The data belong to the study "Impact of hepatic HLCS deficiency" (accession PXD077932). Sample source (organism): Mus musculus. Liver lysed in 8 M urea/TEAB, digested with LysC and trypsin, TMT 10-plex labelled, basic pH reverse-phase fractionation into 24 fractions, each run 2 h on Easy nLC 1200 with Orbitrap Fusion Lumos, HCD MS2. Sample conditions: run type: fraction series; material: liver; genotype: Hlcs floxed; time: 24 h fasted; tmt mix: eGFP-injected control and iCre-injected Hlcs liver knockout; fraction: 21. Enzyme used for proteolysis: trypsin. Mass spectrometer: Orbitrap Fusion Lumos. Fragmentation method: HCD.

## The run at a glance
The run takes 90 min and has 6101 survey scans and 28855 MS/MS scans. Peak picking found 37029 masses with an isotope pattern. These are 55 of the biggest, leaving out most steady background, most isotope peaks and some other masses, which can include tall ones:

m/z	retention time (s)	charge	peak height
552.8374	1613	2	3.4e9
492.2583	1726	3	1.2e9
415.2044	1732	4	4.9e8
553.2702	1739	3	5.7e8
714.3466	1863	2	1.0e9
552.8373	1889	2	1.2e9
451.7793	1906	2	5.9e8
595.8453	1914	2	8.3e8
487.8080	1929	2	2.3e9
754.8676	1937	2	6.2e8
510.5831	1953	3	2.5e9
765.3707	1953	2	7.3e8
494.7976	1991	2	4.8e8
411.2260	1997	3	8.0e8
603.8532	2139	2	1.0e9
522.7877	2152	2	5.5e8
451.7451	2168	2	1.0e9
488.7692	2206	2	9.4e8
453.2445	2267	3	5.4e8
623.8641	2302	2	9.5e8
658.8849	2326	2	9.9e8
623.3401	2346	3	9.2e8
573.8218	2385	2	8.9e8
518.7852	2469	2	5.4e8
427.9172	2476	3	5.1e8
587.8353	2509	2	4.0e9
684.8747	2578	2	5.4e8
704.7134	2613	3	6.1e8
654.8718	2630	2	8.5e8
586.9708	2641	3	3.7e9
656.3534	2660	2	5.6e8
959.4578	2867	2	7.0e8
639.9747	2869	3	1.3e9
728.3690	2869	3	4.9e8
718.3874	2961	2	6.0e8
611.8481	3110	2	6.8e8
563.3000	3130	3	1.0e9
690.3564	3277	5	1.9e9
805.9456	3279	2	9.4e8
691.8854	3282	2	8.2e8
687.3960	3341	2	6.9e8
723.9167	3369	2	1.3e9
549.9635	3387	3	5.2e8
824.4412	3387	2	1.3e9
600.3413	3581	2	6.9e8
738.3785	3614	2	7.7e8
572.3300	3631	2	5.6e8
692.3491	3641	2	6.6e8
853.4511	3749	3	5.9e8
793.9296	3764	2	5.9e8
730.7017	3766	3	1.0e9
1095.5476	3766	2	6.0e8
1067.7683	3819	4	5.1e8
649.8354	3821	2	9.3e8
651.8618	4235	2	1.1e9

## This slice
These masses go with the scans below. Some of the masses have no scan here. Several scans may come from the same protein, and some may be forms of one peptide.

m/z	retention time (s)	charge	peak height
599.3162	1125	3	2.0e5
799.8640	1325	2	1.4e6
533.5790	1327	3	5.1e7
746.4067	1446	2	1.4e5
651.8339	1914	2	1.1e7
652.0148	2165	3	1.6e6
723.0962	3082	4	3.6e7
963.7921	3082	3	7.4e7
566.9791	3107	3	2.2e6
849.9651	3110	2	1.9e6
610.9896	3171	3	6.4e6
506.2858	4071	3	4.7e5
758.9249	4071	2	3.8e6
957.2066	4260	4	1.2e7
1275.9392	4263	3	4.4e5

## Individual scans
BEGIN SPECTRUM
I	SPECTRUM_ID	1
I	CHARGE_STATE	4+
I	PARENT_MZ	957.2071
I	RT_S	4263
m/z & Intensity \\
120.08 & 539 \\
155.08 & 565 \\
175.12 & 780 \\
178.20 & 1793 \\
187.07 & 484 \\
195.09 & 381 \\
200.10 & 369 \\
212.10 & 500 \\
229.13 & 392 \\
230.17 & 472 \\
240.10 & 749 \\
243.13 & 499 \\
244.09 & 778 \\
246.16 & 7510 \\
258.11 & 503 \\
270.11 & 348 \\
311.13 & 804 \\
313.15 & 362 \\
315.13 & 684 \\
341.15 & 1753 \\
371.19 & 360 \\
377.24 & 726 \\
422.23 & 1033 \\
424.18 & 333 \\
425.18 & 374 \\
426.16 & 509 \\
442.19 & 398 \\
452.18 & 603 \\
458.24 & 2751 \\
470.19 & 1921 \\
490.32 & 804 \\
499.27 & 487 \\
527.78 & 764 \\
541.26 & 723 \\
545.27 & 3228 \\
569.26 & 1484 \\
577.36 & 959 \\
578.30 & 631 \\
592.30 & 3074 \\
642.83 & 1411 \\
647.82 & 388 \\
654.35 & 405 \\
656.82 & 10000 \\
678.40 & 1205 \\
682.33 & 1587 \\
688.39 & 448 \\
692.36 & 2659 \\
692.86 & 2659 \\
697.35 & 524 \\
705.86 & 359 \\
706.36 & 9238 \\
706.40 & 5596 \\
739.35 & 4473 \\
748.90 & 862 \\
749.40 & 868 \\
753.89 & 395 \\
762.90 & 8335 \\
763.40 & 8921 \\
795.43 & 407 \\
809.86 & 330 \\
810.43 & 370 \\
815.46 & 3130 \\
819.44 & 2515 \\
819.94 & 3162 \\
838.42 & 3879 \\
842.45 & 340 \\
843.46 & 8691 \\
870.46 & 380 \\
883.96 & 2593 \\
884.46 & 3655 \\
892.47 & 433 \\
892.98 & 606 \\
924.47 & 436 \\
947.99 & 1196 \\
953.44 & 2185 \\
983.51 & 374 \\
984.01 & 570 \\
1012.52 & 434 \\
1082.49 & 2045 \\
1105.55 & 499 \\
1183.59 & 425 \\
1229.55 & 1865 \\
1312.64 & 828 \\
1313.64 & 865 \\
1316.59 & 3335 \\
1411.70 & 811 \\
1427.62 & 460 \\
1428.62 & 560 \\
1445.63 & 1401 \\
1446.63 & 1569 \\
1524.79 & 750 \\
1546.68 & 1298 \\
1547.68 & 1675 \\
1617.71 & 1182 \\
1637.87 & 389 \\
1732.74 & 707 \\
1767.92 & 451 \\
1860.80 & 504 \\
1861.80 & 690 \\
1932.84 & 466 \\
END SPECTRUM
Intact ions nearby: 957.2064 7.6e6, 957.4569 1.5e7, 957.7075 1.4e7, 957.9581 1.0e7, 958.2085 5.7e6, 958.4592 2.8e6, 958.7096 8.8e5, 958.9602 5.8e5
Marked peaks: 120.08 -> F immonium; 155.08 -> internal-PG; 175.12 -> y1; 187.07 -> internal-GE; 195.09 -> internal-GH; 200.10 -> internal-QA; 212.10 -> internal-PGG; 229.13 -> y2-17; 230.17 -> cleaved tag; 240.10 -> internal-EQ-18; 243.13 -> internal-LE; 244.09 -> internal-GGE; 246.16 -> y2; 258.11 -> internal-EQ; 315.13 -> internal-AGAD; 341.15 -> internal-PGGE; 371.19 -> internal-LEQ; 377.24 -> b1; 422.23 -> b5^2+; 458.24 -> y4; 470.19 -> internal-PGGEE; 490.32 -> b2; 499.27 -> b7^2+; 527.78 -> b8^2+; 545.27 -> y5; 569.26 -> internal-PGGEEV; 577.36 -> b3; 592.30 -> b9^2+; 647.82 -> b10-18^2+; 656.82 -> b10^2+; 678.40 -> a4; 682.33 -> y6; 688.39 -> b4-18; 697.35 -> b11-18^2+; 706.36 -> b11^2+; 706.40 -> b4; 739.35 -> y7; 753.89 -> b12-18^2+; 762.90 -> b12^2+; 763.40 -> b12^2+ 13C; 810.43 -> b13-18^2+; 815.46 -> a5; 819.44 -> b13^2+; 819.94 -> b13^2+ 13C; 838.42 -> y8; 843.46 -> b5; 883.96 -> b14^2+; 884.46 -> b14^2+ 13C; 947.99 -> b15^2+; 953.44 -> y9; 983.51 -> b16^2+; 984.01 -> b16^2+ 13C; 1082.49 -> y10; 1183.59 -> b9; 1229.55 -> y11; 1312.64 -> b10; 1313.64 -> b10 13C; 1316.59 -> y12; 1411.70 -> b11; 1427.62 -> y13-18; 1428.62 -> y13-18 13C; 1445.63 -> y13; 1446.63 -> y13 13C; 1524.79 -> b12; 1546.68 -> y14; 1547.68 -> y14 13C; 1617.71 -> y15; 1637.87 -> b13; 1732.74 -> y16; 1860.80 -> y18; 1861.80 -> y18 13C
Proposed peptides:
* (tmt)-FLSEHPGGEEVLLEQAGADATESFEDVGHSPDAR (99%)
Protein: Cytochrome b5 type B (Cyb5b, Q9CQX2)

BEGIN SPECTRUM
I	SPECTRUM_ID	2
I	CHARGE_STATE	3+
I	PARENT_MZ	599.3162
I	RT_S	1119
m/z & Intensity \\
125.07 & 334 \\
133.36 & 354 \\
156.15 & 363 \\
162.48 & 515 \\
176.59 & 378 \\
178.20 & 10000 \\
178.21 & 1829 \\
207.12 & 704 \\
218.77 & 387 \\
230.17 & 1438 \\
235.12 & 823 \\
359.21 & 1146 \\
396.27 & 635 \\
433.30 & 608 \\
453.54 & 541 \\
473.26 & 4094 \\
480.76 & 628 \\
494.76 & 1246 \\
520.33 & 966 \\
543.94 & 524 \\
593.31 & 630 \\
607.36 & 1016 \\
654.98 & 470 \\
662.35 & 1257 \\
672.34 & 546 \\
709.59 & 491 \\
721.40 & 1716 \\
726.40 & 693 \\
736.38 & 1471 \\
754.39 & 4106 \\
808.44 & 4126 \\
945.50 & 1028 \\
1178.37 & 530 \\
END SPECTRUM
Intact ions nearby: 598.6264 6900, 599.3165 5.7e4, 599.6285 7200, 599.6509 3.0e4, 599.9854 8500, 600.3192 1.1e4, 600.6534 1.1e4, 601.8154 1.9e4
Marked peaks: 207.12 -> internal-PH-28; 230.17 -> cleaved tag; 235.12 -> internal-PH; 359.21 -> b1; 433.30 -> y2; 473.26 -> b2; 494.76 -> b7^2+; 520.33 -> y3; 593.31 -> parent-18^3+; 607.36 -> y4; 662.35 -> y11^2+; 721.40 -> y5; 726.40 -> a5; 736.38 -> b5-18; 754.39 -> b5; 808.44 -> y6; 945.50 -> y7
Proposed peptides:
* (tmt)-ENPPSPHSNSSGK(tmt) (99%)
Protein: Swi5-dependent recombination DNA repair protein 1 homolog (Sfr1, Q8BP27)

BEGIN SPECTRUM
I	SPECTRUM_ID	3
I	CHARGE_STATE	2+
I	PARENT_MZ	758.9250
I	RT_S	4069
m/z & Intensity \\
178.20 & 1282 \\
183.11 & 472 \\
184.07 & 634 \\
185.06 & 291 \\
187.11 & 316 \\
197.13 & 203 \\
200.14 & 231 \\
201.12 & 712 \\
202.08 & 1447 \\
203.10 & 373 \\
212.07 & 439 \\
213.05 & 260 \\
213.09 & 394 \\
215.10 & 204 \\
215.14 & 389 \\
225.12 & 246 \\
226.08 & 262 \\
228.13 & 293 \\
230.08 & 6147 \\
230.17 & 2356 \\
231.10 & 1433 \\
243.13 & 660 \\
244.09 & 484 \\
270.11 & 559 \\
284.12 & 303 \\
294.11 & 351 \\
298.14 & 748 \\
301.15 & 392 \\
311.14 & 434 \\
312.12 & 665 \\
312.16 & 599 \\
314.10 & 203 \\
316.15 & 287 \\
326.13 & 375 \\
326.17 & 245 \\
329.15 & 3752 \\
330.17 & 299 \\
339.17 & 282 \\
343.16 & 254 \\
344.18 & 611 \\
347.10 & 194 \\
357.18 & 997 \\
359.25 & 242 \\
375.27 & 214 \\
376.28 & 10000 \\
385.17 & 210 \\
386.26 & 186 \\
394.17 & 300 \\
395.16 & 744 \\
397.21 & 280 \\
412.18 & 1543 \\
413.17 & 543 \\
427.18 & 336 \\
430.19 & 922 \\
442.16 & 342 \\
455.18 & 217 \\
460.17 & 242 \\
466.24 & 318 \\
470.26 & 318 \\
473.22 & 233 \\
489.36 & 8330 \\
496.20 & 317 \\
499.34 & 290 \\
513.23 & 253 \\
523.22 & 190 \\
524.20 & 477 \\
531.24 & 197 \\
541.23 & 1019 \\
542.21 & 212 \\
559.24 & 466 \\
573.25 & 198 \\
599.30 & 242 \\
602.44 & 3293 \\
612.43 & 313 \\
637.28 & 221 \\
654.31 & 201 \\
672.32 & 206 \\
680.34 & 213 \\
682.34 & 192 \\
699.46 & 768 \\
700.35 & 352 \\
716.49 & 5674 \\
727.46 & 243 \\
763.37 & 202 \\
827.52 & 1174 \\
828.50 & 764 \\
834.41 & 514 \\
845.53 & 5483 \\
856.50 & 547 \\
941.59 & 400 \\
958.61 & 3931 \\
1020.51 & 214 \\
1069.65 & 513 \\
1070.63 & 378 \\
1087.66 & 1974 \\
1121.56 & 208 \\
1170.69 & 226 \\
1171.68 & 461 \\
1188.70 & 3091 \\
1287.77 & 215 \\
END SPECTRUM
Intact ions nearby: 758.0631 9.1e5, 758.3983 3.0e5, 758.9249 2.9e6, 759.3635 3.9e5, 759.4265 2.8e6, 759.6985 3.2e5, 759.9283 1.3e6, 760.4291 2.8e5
Marked peaks: 183.11 -> internal-VT-18; 187.11 -> internal-DV-28; 200.14 -> internal-NL-28; 201.12 -> internal-VT; 202.08 -> a2; 203.10 -> internal-TE-28; 212.07 -> b2-18; 213.05 -> b2-17; 213.09 -> internal-TE-18; 215.10 -> internal-DV; 215.14 -> internal-EL-28; 225.12 -> internal-EL-18; 226.08 -> internal-EN-18; 228.13 -> internal-NL; 230.08 -> b2; 230.17 -> cleaved tag; 231.10 -> internal-TE; 243.13 -> internal-EL; 244.09 -> internal-EN; 298.14 -> internal-DVT-18; 301.15 -> a3; 311.14 -> b3-18; 312.12 -> b3-17; 312.16 -> internal-VTE-18; 316.15 -> internal-DVT; 326.17 -> internal-TEL-18; 329.15 -> b3; 330.17 -> internal-VTE; 339.17 -> internal-LEN-18; 344.18 -> internal-TEL; 357.18 -> internal-LEN; 359.25 -> y1-17; 376.28 -> y1; 412.18 -> b4-18; 413.17 -> b4-17; 430.19 -> b4; 470.26 -> internal-LENL; 473.22 -> internal-TELE; 489.36 -> y2; 531.24 -> a5; 541.23 -> b5-18; 542.21 -> b5-17; 559.24 -> b5; 602.44 -> y3; 654.31 -> b6-18; 672.32 -> b6; 699.46 -> y4-17; 716.49 -> y4; 827.52 -> y5-18; 828.50 -> y5-17; 845.53 -> y5; 941.59 -> y6-17; 958.61 -> y6; 1069.65 -> y7-18; 1070.63 -> y7-17; 1087.66 -> y7; 1170.69 -> y8-18; 1171.68 -> y8-17; 1188.70 -> y8; 1287.77 -> y9
Proposed peptides:
* NDVTELENLIK(tmt) (99%)
Protein: Swi5-dependent recombination DNA repair protein 1 homolog (Sfr1, Q8BP27)

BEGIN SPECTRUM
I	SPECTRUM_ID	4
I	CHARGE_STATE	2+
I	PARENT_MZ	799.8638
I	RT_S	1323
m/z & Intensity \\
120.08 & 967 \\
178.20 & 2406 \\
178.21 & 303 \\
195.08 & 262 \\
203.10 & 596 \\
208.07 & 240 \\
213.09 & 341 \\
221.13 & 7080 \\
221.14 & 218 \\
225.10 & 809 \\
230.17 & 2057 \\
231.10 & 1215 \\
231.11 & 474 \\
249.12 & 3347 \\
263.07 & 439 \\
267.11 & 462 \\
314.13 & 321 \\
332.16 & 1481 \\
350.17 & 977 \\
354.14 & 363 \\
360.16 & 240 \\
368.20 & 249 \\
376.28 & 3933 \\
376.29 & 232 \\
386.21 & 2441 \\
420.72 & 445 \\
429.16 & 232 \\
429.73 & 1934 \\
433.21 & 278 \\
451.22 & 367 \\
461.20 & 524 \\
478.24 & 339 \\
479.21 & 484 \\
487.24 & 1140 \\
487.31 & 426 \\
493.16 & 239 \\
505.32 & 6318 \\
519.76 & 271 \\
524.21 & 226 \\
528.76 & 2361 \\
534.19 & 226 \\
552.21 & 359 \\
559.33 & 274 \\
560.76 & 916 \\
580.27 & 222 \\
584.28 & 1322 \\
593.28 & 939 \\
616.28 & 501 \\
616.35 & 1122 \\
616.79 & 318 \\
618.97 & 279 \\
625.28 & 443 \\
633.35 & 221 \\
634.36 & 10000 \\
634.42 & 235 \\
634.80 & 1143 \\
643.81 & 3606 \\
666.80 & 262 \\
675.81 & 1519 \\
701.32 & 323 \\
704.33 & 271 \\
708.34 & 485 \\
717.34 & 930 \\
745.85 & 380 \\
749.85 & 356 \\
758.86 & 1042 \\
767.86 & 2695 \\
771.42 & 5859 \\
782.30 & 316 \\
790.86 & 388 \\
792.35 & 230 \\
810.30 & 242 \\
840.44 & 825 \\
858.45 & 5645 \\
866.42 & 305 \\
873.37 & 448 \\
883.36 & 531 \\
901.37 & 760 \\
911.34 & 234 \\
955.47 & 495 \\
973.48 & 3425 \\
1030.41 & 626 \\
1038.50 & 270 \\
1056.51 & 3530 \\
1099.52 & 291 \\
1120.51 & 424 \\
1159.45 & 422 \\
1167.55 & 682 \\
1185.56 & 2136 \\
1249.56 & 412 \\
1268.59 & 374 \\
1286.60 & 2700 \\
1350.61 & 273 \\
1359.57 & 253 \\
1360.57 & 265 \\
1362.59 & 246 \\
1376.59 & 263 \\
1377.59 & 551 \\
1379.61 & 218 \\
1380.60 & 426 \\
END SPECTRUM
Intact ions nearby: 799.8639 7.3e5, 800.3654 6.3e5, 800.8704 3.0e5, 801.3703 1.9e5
Marked peaks: 120.08 -> F immonium; 203.10 -> internal-TE-28; 213.09 -> internal-TE-18; 221.13 -> a2; 225.10 -> internal-SH; 230.17 -> cleaved tag; 231.10 -> internal-TE; 231.11 -> b2-18; 249.12 -> b2; 263.07 -> internal-M(ox)D; 267.11 -> internal-HE; 332.16 -> b3-18; 350.17 -> b3; 354.14 -> internal-SHE; 376.28 -> y1; 420.72 -> y5-18^2+; 429.73 -> y5^2+; 451.22 -> a4; 461.20 -> b4-18; 478.24 -> y6-18^2+; 479.21 -> b4; 487.24 -> y6^2+; 487.31 -> y2-18; 493.16 -> internal-TEM(ox)D; 505.32 -> y2; 528.76 -> y7-64^2+; 560.76 -> y7^2+; 593.28 -> y8-64^2+; 616.28 -> y8-18^2+; 616.35 -> y3-18; 625.28 -> y8^2+; 634.36 -> y3; 643.81 -> y9-64^2+; 666.80 -> y9-18^2+; 675.81 -> y9^2+; 767.86 -> parent-64^2+; 771.42 -> y4; 790.86 -> parent-18^2+; 810.30 -> b7-18; 840.44 -> y5-18; 858.45 -> y5; 901.37 -> b8-64; 955.47 -> y6-18; 973.48 -> y6; 1030.41 -> b9-64; 1056.51 -> y7-64; 1120.51 -> y7; 1159.45 -> b10-64; 1185.56 -> y8-64; 1249.56 -> y8; 1286.60 -> y9-64; 1350.61 -> y9
Proposed peptides:
* TFTEM(ox)DSHEEK(tmt) (99%)
Protein: Coatomer subunit delta (Arcn1, Q5XJY5)

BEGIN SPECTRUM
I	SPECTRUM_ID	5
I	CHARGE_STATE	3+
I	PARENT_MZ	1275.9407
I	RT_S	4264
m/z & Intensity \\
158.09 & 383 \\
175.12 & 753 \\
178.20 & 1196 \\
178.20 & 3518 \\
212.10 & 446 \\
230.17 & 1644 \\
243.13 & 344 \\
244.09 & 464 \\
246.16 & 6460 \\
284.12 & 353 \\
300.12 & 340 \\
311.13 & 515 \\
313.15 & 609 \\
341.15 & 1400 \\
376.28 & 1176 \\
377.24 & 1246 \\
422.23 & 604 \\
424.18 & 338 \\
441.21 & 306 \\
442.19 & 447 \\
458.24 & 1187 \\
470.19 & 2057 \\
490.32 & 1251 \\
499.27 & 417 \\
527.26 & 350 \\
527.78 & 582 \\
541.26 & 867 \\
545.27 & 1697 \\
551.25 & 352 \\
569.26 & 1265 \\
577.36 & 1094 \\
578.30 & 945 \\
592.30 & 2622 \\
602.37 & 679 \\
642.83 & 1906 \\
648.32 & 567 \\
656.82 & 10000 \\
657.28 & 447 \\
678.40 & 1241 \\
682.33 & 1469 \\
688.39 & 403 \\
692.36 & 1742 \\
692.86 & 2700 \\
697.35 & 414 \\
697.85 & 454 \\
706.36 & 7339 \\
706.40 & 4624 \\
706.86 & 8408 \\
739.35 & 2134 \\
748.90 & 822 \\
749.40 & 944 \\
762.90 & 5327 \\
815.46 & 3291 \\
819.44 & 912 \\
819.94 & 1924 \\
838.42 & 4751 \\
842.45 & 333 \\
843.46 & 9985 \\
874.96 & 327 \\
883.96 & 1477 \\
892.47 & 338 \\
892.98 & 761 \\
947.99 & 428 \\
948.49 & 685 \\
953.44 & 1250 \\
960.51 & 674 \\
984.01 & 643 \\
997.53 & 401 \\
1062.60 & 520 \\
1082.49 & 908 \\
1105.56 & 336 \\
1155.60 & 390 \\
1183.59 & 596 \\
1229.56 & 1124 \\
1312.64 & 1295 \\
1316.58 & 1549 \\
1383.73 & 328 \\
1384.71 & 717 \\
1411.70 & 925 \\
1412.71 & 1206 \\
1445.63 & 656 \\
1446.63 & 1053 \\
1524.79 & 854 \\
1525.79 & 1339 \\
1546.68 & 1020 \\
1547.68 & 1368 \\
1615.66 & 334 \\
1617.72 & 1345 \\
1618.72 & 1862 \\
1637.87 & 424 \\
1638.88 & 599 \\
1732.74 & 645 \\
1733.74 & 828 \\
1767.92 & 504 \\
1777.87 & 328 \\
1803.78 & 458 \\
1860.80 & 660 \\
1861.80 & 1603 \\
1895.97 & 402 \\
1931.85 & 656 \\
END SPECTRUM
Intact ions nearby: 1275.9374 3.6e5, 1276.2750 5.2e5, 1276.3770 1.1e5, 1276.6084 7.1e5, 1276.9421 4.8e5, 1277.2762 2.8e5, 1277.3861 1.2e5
Same neutral mass as scan 1, in a different charge state and at about the same time. Recurring here: scan 1's y10, y11, y12, y13, y14, y15, y16 and y18.
Marked peaks: 158.09 -> y1-17; 175.12 -> y1; 212.10 -> internal-PGG; 230.17 -> cleaved tag; 243.13 -> internal-LE; 244.09 -> internal-GGE; 246.16 -> y2; 284.12 -> internal-PDA; 300.12 -> internal-SPD; 341.15 -> internal-PGGE; 377.24 -> b1; 422.23 -> b5^2+; 441.21 -> y4-17; 458.24 -> y4; 470.19 -> internal-PGGEE; 490.32 -> b2; 499.27 -> b7^2+; 527.26 -> y5-18; 527.78 -> b8^2+; 545.27 -> y5; 569.26 -> internal-PGGEEV; 577.36 -> b3; 592.30 -> b9^2+; 656.82 -> b10^2+; 678.40 -> a4; 688.39 -> b4-18; 697.35 -> b11-18^2+; 697.85 -> b11-18^2+ 13C; 706.36 -> b11^2+; 706.40 -> b4; 706.86 -> b11^2+ 13C; 739.35 -> y7; 762.90 -> b12^2+; 815.46 -> a5; 819.44 -> b13^2+; 838.42 -> y8; 843.46 -> b5; 874.96 -> b14-18^2+; 883.96 -> b14^2+; 947.99 -> b15^2+; 948.49 -> b15^2+ 13C; 953.44 -> y9; 997.53 -> b7; 1082.49 -> y10; 1155.60 -> a9; 1183.59 -> b9; 1229.56 -> y11; 1312.64 -> b10; 1316.58 -> y12; 1411.70 -> b11; 1412.71 -> b11 13C; 1445.63 -> y13; 1446.63 -> y13 13C; 1524.79 -> b12; 1525.79 -> b12 13C; 1546.68 -> y14; 1547.68 -> y14 13C; 1617.72 -> y15; 1618.72 -> y15 13C; 1637.87 -> b13; 1638.88 -> b13 13C; 1732.74 -> y16; 1733.74 -> y16 13C; 1803.78 -> y17; 1860.80 -> y18; 1931.85 -> y19
Proposed peptides:
* (tmt)-FLSEHPGGEEVLLEQAGADATESFEDVGHSPDAR (99%)
Protein: Cytochrome b5 type B (Cyb5b, Q9CQX2)

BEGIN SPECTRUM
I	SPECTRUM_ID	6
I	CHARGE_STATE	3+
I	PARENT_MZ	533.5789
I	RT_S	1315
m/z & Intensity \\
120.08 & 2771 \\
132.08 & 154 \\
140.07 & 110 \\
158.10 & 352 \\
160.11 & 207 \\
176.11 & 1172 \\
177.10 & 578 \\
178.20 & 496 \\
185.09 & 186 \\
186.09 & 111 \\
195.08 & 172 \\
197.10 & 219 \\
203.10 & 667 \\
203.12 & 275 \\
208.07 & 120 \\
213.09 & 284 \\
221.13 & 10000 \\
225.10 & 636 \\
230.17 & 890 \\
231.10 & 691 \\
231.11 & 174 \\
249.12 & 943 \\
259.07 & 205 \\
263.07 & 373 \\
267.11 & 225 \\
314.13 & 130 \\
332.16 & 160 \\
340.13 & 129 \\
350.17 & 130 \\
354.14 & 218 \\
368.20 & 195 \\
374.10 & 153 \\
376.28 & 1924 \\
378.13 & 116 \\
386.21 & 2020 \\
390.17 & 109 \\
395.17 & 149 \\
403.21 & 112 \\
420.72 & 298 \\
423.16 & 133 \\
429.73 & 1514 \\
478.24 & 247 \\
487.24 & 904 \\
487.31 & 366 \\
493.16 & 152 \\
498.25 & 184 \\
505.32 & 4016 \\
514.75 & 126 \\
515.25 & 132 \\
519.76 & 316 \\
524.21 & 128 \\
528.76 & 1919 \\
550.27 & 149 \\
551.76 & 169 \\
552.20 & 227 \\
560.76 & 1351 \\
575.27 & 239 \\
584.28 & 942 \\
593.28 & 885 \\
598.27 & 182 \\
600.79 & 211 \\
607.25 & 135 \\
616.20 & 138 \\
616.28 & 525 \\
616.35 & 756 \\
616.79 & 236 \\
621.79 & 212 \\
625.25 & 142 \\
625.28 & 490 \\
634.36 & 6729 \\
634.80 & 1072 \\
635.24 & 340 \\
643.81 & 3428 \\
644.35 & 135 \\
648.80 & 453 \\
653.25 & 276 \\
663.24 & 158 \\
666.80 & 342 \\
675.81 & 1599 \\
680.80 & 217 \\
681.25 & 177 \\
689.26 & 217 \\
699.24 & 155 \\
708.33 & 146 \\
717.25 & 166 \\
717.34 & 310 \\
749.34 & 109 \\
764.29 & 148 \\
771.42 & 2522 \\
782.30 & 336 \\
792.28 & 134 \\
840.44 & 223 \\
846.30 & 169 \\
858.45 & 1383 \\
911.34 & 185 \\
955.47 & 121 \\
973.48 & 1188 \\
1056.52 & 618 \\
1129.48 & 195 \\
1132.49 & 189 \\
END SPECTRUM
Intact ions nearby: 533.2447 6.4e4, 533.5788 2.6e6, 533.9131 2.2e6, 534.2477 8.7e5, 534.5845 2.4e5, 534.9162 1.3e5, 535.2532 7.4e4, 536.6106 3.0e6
The same neutral mass as scan 4, in a different charge state and at about the same time. Recurring here: scan 4's y4, y5, y5^2+, y6, y6^2+, y7^2+, y8^2+ and y9^2+.
Marked peaks: 120.08 -> F immonium; 197.10 -> internal-SH-28; 203.10 -> internal-TE-28; 213.09 -> internal-TE-18; 221.13 -> a2; 225.10 -> internal-SH; 230.17 -> cleaved tag; 231.10 -> internal-TE; 231.11 -> b2-18; 249.12 -> b2; 263.07 -> internal-M(ox)D; 267.11 -> internal-HE; 332.16 -> b3-18; 340.13 -> internal-DSH; 350.17 -> b3; 354.14 -> internal-SHE; 376.28 -> y1; 378.13 -> internal-TEM(ox); 386.21 -> y4^2+; 420.72 -> y5-18^2+; 429.73 -> y5^2+; 478.24 -> y6-18^2+; 487.24 -> y6^2+; 487.31 -> y2-18; 493.16 -> internal-TEM(ox)D; 505.32 -> y2; 528.76 -> y7-64^2+; 551.76 -> y7-18^2+; 560.76 -> y7^2+; 593.28 -> y8-64^2+; 616.28 -> y8-18^2+; 616.35 -> y3-18; 625.28 -> y8^2+; 634.36 -> y3; 643.81 -> y9-64^2+; 666.80 -> y9-18^2+; 675.81 -> y9^2+; 717.34 -> y10-64^2+; 749.34 -> y10^2+; 771.42 -> y4; 840.44 -> y5-18; 858.45 -> y5; 955.47 -> y6-18; 973.48 -> y6; 1056.52 -> y7-64
Proposed peptides:
* TFTEM(ox)DSHEEK(tmt) (99%)
Protein: Coatomer subunit delta (Arcn1, Q5XJY5)

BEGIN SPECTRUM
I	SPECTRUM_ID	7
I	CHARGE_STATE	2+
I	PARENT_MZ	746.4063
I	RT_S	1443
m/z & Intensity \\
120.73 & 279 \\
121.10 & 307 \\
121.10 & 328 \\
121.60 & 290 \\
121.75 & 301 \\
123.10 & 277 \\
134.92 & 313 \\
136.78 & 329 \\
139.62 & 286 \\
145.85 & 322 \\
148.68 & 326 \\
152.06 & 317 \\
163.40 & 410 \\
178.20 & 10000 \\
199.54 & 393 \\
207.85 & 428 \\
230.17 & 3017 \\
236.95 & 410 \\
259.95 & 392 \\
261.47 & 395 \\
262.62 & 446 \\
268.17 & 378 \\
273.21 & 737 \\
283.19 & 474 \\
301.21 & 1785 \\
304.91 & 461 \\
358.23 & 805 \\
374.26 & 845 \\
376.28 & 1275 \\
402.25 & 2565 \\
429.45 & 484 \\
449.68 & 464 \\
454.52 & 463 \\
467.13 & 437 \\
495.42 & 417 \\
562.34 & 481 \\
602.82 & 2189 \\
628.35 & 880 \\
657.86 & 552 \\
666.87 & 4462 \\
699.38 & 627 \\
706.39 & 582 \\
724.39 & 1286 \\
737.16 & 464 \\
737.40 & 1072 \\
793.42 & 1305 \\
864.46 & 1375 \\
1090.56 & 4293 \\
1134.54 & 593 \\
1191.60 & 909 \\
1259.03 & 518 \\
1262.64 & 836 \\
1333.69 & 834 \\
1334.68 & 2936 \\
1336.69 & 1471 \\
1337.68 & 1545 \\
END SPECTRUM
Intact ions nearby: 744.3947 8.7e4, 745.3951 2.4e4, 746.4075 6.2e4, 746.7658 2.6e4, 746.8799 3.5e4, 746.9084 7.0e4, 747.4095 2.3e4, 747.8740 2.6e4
Marked peaks: 230.17 -> cleaved tag; 273.21 -> a1; 301.21 -> b1; 374.26 -> a2; 376.28 -> y1; 402.25 -> b2; 562.34 -> y3; 628.35 -> b4; 699.38 -> b5; 706.39 -> y5; 737.40 -> parent-18^2+; 793.42 -> y6; 864.46 -> y7; 1090.56 -> y9; 1191.60 -> y10
Proposed peptides:
* (tmt)-ATPEASGSGEK(tmt) (99%)
Protein: Cytochrome b5 type B (Cyb5b, Q9CQX2)

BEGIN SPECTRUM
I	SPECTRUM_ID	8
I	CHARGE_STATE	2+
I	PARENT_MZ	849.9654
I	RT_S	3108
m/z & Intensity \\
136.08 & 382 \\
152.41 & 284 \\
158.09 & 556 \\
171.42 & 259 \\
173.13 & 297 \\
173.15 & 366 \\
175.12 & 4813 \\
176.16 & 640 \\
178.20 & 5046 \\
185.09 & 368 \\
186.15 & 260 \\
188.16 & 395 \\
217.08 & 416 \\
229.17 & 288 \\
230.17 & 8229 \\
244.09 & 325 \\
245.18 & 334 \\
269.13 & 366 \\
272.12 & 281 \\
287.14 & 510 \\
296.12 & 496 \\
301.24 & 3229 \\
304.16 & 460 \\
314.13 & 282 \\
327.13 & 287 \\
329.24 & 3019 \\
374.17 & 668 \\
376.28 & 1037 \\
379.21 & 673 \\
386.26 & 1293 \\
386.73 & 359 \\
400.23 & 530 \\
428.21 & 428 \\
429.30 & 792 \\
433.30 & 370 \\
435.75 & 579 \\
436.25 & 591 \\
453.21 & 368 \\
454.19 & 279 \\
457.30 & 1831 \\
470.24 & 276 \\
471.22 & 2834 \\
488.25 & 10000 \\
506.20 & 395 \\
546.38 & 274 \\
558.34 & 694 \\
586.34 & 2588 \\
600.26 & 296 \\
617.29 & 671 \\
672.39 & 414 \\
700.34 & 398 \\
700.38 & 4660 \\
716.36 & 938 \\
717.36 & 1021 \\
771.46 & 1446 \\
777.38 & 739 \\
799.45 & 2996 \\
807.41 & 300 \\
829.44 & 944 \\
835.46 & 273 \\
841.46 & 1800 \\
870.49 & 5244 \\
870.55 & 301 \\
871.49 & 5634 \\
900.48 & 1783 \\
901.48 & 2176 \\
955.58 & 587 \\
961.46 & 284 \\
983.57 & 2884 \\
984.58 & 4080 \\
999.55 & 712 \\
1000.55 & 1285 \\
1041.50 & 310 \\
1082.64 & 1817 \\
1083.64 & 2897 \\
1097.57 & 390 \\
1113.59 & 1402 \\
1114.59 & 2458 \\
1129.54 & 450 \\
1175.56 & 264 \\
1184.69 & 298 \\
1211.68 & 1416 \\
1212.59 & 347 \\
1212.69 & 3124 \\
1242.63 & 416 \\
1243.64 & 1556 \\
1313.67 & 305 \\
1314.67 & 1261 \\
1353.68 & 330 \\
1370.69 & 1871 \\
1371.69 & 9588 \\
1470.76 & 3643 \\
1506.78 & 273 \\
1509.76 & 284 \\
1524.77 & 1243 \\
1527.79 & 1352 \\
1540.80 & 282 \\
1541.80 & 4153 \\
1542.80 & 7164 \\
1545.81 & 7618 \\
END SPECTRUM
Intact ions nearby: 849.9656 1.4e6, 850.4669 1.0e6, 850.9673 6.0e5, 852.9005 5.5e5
Marked peaks: 158.09 -> y1-17; 175.12 -> y1; 185.09 -> internal-PS; 217.08 -> internal-SE; 230.17 -> cleaved tag; 244.09 -> internal-EN; 287.14 -> y2-17; 296.12 -> internal-EPS-18; 301.24 -> a1; 304.16 -> y2; 314.13 -> internal-EPS; 329.24 -> b1; 374.17 -> y3-17; 386.26 -> b2; 429.30 -> a3; 457.30 -> b3; 470.24 -> y4-18; 471.22 -> y4-17; 488.25 -> y4; 558.34 -> a4; 586.34 -> b4; 600.26 -> y5-17; 617.29 -> y5; 672.39 -> a5; 700.38 -> b5; 716.36 -> y6; 771.46 -> a6; 799.45 -> b6; 829.44 -> y7; 870.49 -> b7; 871.49 -> b7 13C; 900.48 -> y8; 955.58 -> a8; 983.57 -> b8; 999.55 -> y9; 1082.64 -> b9; 1113.59 -> y10; 1211.68 -> b10; 1242.63 -> y11; 1313.67 -> y12; 1370.69 -> y13
Proposed peptides:
* (tmt)-VGAENVAIVEPSER (99%)
Protein: Sulfide:quinone oxidoreductase, mitochondrial (Sqor, Q9R112)

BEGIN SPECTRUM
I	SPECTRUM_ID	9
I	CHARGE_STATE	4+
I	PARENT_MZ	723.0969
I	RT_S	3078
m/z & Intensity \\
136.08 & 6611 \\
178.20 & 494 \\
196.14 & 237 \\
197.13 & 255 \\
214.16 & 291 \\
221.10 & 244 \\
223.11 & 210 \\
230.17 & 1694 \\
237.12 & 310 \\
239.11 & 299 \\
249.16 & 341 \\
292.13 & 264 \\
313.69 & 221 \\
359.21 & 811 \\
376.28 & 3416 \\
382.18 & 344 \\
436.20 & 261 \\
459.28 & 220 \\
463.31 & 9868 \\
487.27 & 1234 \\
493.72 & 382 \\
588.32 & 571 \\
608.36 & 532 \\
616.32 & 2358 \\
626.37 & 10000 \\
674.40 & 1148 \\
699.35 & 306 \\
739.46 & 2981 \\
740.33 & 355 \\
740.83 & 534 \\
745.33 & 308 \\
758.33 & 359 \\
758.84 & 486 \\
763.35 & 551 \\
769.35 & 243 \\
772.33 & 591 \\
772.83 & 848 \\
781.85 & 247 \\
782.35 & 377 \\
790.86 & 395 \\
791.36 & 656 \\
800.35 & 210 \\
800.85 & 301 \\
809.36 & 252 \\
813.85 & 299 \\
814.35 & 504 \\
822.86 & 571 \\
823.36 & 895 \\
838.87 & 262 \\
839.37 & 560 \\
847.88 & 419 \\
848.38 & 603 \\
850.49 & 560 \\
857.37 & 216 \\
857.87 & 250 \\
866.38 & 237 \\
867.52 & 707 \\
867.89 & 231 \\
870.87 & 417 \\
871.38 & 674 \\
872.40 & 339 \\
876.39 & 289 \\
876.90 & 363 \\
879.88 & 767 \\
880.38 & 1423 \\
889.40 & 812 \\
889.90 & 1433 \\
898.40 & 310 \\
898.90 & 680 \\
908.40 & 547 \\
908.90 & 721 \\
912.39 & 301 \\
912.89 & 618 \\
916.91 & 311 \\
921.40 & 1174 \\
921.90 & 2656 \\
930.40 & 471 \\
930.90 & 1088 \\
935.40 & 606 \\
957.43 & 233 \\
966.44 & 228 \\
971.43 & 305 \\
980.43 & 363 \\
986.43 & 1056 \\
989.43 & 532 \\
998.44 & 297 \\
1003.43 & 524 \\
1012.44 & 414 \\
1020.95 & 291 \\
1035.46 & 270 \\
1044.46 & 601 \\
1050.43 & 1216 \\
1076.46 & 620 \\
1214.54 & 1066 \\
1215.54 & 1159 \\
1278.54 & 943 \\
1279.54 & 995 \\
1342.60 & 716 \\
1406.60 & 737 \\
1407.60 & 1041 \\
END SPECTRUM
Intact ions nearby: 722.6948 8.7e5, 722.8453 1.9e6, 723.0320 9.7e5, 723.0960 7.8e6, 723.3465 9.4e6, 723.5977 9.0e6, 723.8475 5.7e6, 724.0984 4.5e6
Marked peaks: 136.08 -> Y immonium; 221.10 -> internal-HT-18; 230.17 -> cleaved tag; 239.11 -> internal-HT; 292.13 -> internal-YQ; 313.69 -> y3^2+; 359.21 -> b1; 376.28 -> y1; 459.28 -> a2; 463.31 -> y2; 487.27 -> b2; 588.32 -> a3; 608.36 -> y3-18; 616.32 -> b3; 626.37 -> y3; 699.35 -> b4-64; 739.46 -> y4; 763.35 -> b4; 772.33 -> b11^2+; 772.83 -> b11^2+ 13C; 813.85 -> b12-18^2+; 814.35 -> b12-18^2+ 13C; 822.86 -> b12^2+; 823.36 -> b12^2+ 13C; 850.49 -> y5-17; 867.52 -> y5; 870.87 -> b13-18^2+; 871.38 -> b13-18^2+ 13C; 879.88 -> b13^2+; 880.38 -> b13^2+ 13C; 921.40 -> b14-18^2+; 930.40 -> b14^2+; 935.40 -> b6; 986.43 -> b7-64; 1003.43 -> b15-17^2+; 1050.43 -> b7; 1214.54 -> b9-64; 1215.54 -> b9-64 13C; 1278.54 -> b9; 1279.54 -> b9 13C; 1342.60 -> b10-64; 1406.60 -> b10; 1407.60 -> b10 13C
Proposed peptides:
* (tmt)-EQEM(ox)GDDLDQHTNTYQIYSK(tmt) (99%)
Protein: Glycine N-acyltransferase-like protein (Gm4952, Q5FW57)

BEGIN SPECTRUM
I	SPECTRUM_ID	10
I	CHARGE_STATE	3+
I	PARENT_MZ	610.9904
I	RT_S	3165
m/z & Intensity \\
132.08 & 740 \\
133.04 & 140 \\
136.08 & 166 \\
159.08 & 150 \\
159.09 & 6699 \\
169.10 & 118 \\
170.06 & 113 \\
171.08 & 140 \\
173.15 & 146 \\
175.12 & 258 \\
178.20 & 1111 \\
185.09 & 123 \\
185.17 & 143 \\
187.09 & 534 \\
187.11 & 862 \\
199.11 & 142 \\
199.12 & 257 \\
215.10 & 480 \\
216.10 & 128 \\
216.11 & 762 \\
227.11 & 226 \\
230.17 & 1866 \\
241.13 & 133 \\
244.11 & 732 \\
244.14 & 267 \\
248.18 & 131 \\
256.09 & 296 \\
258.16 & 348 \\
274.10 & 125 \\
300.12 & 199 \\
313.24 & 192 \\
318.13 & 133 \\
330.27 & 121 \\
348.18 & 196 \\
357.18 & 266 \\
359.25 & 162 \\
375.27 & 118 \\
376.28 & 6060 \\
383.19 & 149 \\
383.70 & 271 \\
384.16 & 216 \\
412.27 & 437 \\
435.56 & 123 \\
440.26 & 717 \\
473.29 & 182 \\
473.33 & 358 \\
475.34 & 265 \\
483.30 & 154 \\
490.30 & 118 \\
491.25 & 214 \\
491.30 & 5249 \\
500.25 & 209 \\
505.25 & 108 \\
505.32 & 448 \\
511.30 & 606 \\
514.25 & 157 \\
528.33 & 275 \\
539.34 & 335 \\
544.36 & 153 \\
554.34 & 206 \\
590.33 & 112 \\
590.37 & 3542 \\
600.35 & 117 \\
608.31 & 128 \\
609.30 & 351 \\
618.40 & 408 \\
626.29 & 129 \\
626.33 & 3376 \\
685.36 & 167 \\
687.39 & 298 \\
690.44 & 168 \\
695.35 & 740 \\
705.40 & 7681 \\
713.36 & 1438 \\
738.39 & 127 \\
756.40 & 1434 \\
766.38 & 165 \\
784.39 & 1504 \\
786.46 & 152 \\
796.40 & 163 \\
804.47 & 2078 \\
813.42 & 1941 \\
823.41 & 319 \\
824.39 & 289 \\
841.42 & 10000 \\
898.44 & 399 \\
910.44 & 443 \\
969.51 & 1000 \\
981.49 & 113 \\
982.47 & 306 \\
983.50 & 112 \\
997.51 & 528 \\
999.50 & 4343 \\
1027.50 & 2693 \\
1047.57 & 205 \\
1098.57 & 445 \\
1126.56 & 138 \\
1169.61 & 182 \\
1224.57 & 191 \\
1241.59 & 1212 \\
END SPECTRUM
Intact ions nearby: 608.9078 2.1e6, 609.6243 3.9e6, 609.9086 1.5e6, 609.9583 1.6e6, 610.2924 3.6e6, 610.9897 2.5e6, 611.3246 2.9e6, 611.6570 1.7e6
Marked peaks: 159.08 -> internal-SA; 159.09 -> W immonium; 185.09 -> internal-SP; 187.11 -> internal-VD-28; 215.10 -> internal-VD; 216.10 -> internal-SAG; 216.11 -> internal-GW-28; 227.11 -> b2-17; 230.17 -> cleaved tag; 244.11 -> internal-GW; 244.14 -> b2; 256.09 -> internal-ADS-18; 274.10 -> internal-ADS; 348.18 -> b7-18^2+; 357.18 -> b7^2+; 359.25 -> y1-17; 376.28 -> y1; 383.19 -> internal-PVAD; 383.70 -> b8-18^2+; 412.27 -> a4; 440.26 -> b4; 473.29 -> y2-18; 483.30 -> a5; 491.30 -> y2; 500.25 -> internal-WVDV; 505.25 -> b10-18^2+; 511.30 -> b5; 514.25 -> b10^2+; 590.37 -> y3; 608.31 -> b6-18; 609.30 -> b6-17; 626.33 -> b6; 685.36 -> a7; 687.39 -> y4-18; 695.35 -> b7-18; 705.40 -> y4; 713.36 -> b7; 756.40 -> a8; 766.38 -> b8-18; 784.39 -> b8; 786.46 -> y5-18; 804.47 -> y5; 813.42 -> a9; 823.41 -> b9-18; 824.39 -> b9-17; 841.42 -> b9; 999.50 -> a10; 1027.50 -> b10; 1047.57 -> y7; 1098.57 -> a11; 1126.56 -> b11; 1224.57 -> b12-17; 1241.59 -> b12
Proposed peptides:
* RSPVADSAGWVDVDK(tmt) (99%)
Protein: Sulfide:quinone oxidoreductase, mitochondrial (Sqor, Q9R112)

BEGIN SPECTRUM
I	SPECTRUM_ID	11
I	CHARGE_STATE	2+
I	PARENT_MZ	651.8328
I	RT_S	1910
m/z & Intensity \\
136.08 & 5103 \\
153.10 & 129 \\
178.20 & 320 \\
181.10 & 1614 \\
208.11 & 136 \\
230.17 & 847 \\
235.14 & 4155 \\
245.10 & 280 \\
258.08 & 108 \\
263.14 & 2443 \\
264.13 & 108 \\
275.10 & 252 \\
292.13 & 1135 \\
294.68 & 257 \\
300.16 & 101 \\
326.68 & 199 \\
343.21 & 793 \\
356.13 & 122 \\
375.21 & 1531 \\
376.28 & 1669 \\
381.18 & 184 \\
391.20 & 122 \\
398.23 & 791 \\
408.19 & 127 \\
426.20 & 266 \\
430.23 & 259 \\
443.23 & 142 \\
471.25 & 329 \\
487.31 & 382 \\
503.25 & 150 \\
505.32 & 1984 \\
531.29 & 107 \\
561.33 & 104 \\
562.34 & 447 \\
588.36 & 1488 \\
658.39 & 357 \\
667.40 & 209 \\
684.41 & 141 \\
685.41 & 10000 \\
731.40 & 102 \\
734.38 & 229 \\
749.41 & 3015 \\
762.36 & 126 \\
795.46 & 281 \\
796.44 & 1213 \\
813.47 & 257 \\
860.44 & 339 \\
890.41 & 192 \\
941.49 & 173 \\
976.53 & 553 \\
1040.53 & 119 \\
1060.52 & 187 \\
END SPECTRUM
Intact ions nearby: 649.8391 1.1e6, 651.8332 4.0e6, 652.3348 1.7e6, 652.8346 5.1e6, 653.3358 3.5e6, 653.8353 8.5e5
Marked peaks: 136.08 -> Y immonium; 230.17 -> cleaved tag; 235.14 -> a2; 245.10 -> internal-PM(ox); 263.14 -> b2; 264.13 -> internal-YQ-28; 292.13 -> internal-YQ; 343.21 -> y4-64^2+; 375.21 -> y4^2+; 376.28 -> y1; 391.20 -> internal-VYQ; 408.19 -> b3-18; 426.20 -> b3; 430.23 -> y5-18^2+; 487.31 -> y2-18; 505.32 -> y2; 588.36 -> y3-64; 685.41 -> y4-64; 731.40 -> y4-18; 749.41 -> y4; 813.47 -> y5-64; 860.44 -> y5-17; 976.53 -> y6-64; 1040.53 -> y6
Proposed peptides:
* YVYQPM(ox)EK(tmt) (98%)
Protein: Coatomer subunit delta (Arcn1, Q5XJY5)

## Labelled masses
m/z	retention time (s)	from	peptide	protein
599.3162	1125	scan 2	(tmt)-ENPPSPHSNSSGK(tmt)	Sfr1
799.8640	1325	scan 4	TFTEM(ox)DSHEEK(tmt)	Arcn1
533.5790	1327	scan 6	TFTEM(ox)DSHEEK(tmt)	Arcn1
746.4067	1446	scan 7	(tmt)-ATPEASGSGEK(tmt)	Cyb5b
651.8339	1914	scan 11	YVYQPM(ox)EK(tmt)	Arcn1
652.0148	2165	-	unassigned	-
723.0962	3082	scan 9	(tmt)-EQEM(ox)GDDLDQHTNTYQIYSK(tmt)	Gm4952
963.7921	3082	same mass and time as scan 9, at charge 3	(tmt)-EQEM(ox)GDDLDQHTNTYQIYSK(tmt)	Gm4952
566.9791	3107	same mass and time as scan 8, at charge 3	(tmt)-VGAENVAIVEPSER	Sqor
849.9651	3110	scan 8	(tmt)-VGAENVAIVEPSER	Sqor
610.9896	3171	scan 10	RSPVADSAGWVDVDK(tmt)	Sqor
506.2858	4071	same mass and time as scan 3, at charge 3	NDVTELENLIK(tmt)	Sfr1
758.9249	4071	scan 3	NDVTELENLIK(tmt)	Sfr1
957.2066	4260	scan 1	(tmt)-FLSEHPGGEEVLLEQAGADATESFEDVGHSPDAR	Cyb5b
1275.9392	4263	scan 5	(tmt)-FLSEHPGGEEVLLEQAGADATESFEDVGHSPDAR	Cyb5b

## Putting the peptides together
- Scans 1, 5 and 7: 2 peptides of Cytochrome b5 type B (Cyb5b, Q9CQX2). These scans cover residues 2-12 and 51-84 of its 146 residues.
- Scans 2 and 3: 2 peptides of Swi5-dependent recombination DNA repair protein 1 homolog (Sfr1, Q8BP27). These scans cover residues 111-123 and 256-266 of its 319 residues.
- Scans 4, 6 and 11: 2 peptides of Coatomer subunit delta (Arcn1, Q5XJY5). These scans cover residues 56-63 and 132-142 of its 511 residues.
- Scans 8 and 10: 2 peptides of Sulfide:quinone oxidoreductase, mitochondrial (Sqor, Q9R112). These scans cover residues 66-79 and 306-320 of its 450 residues.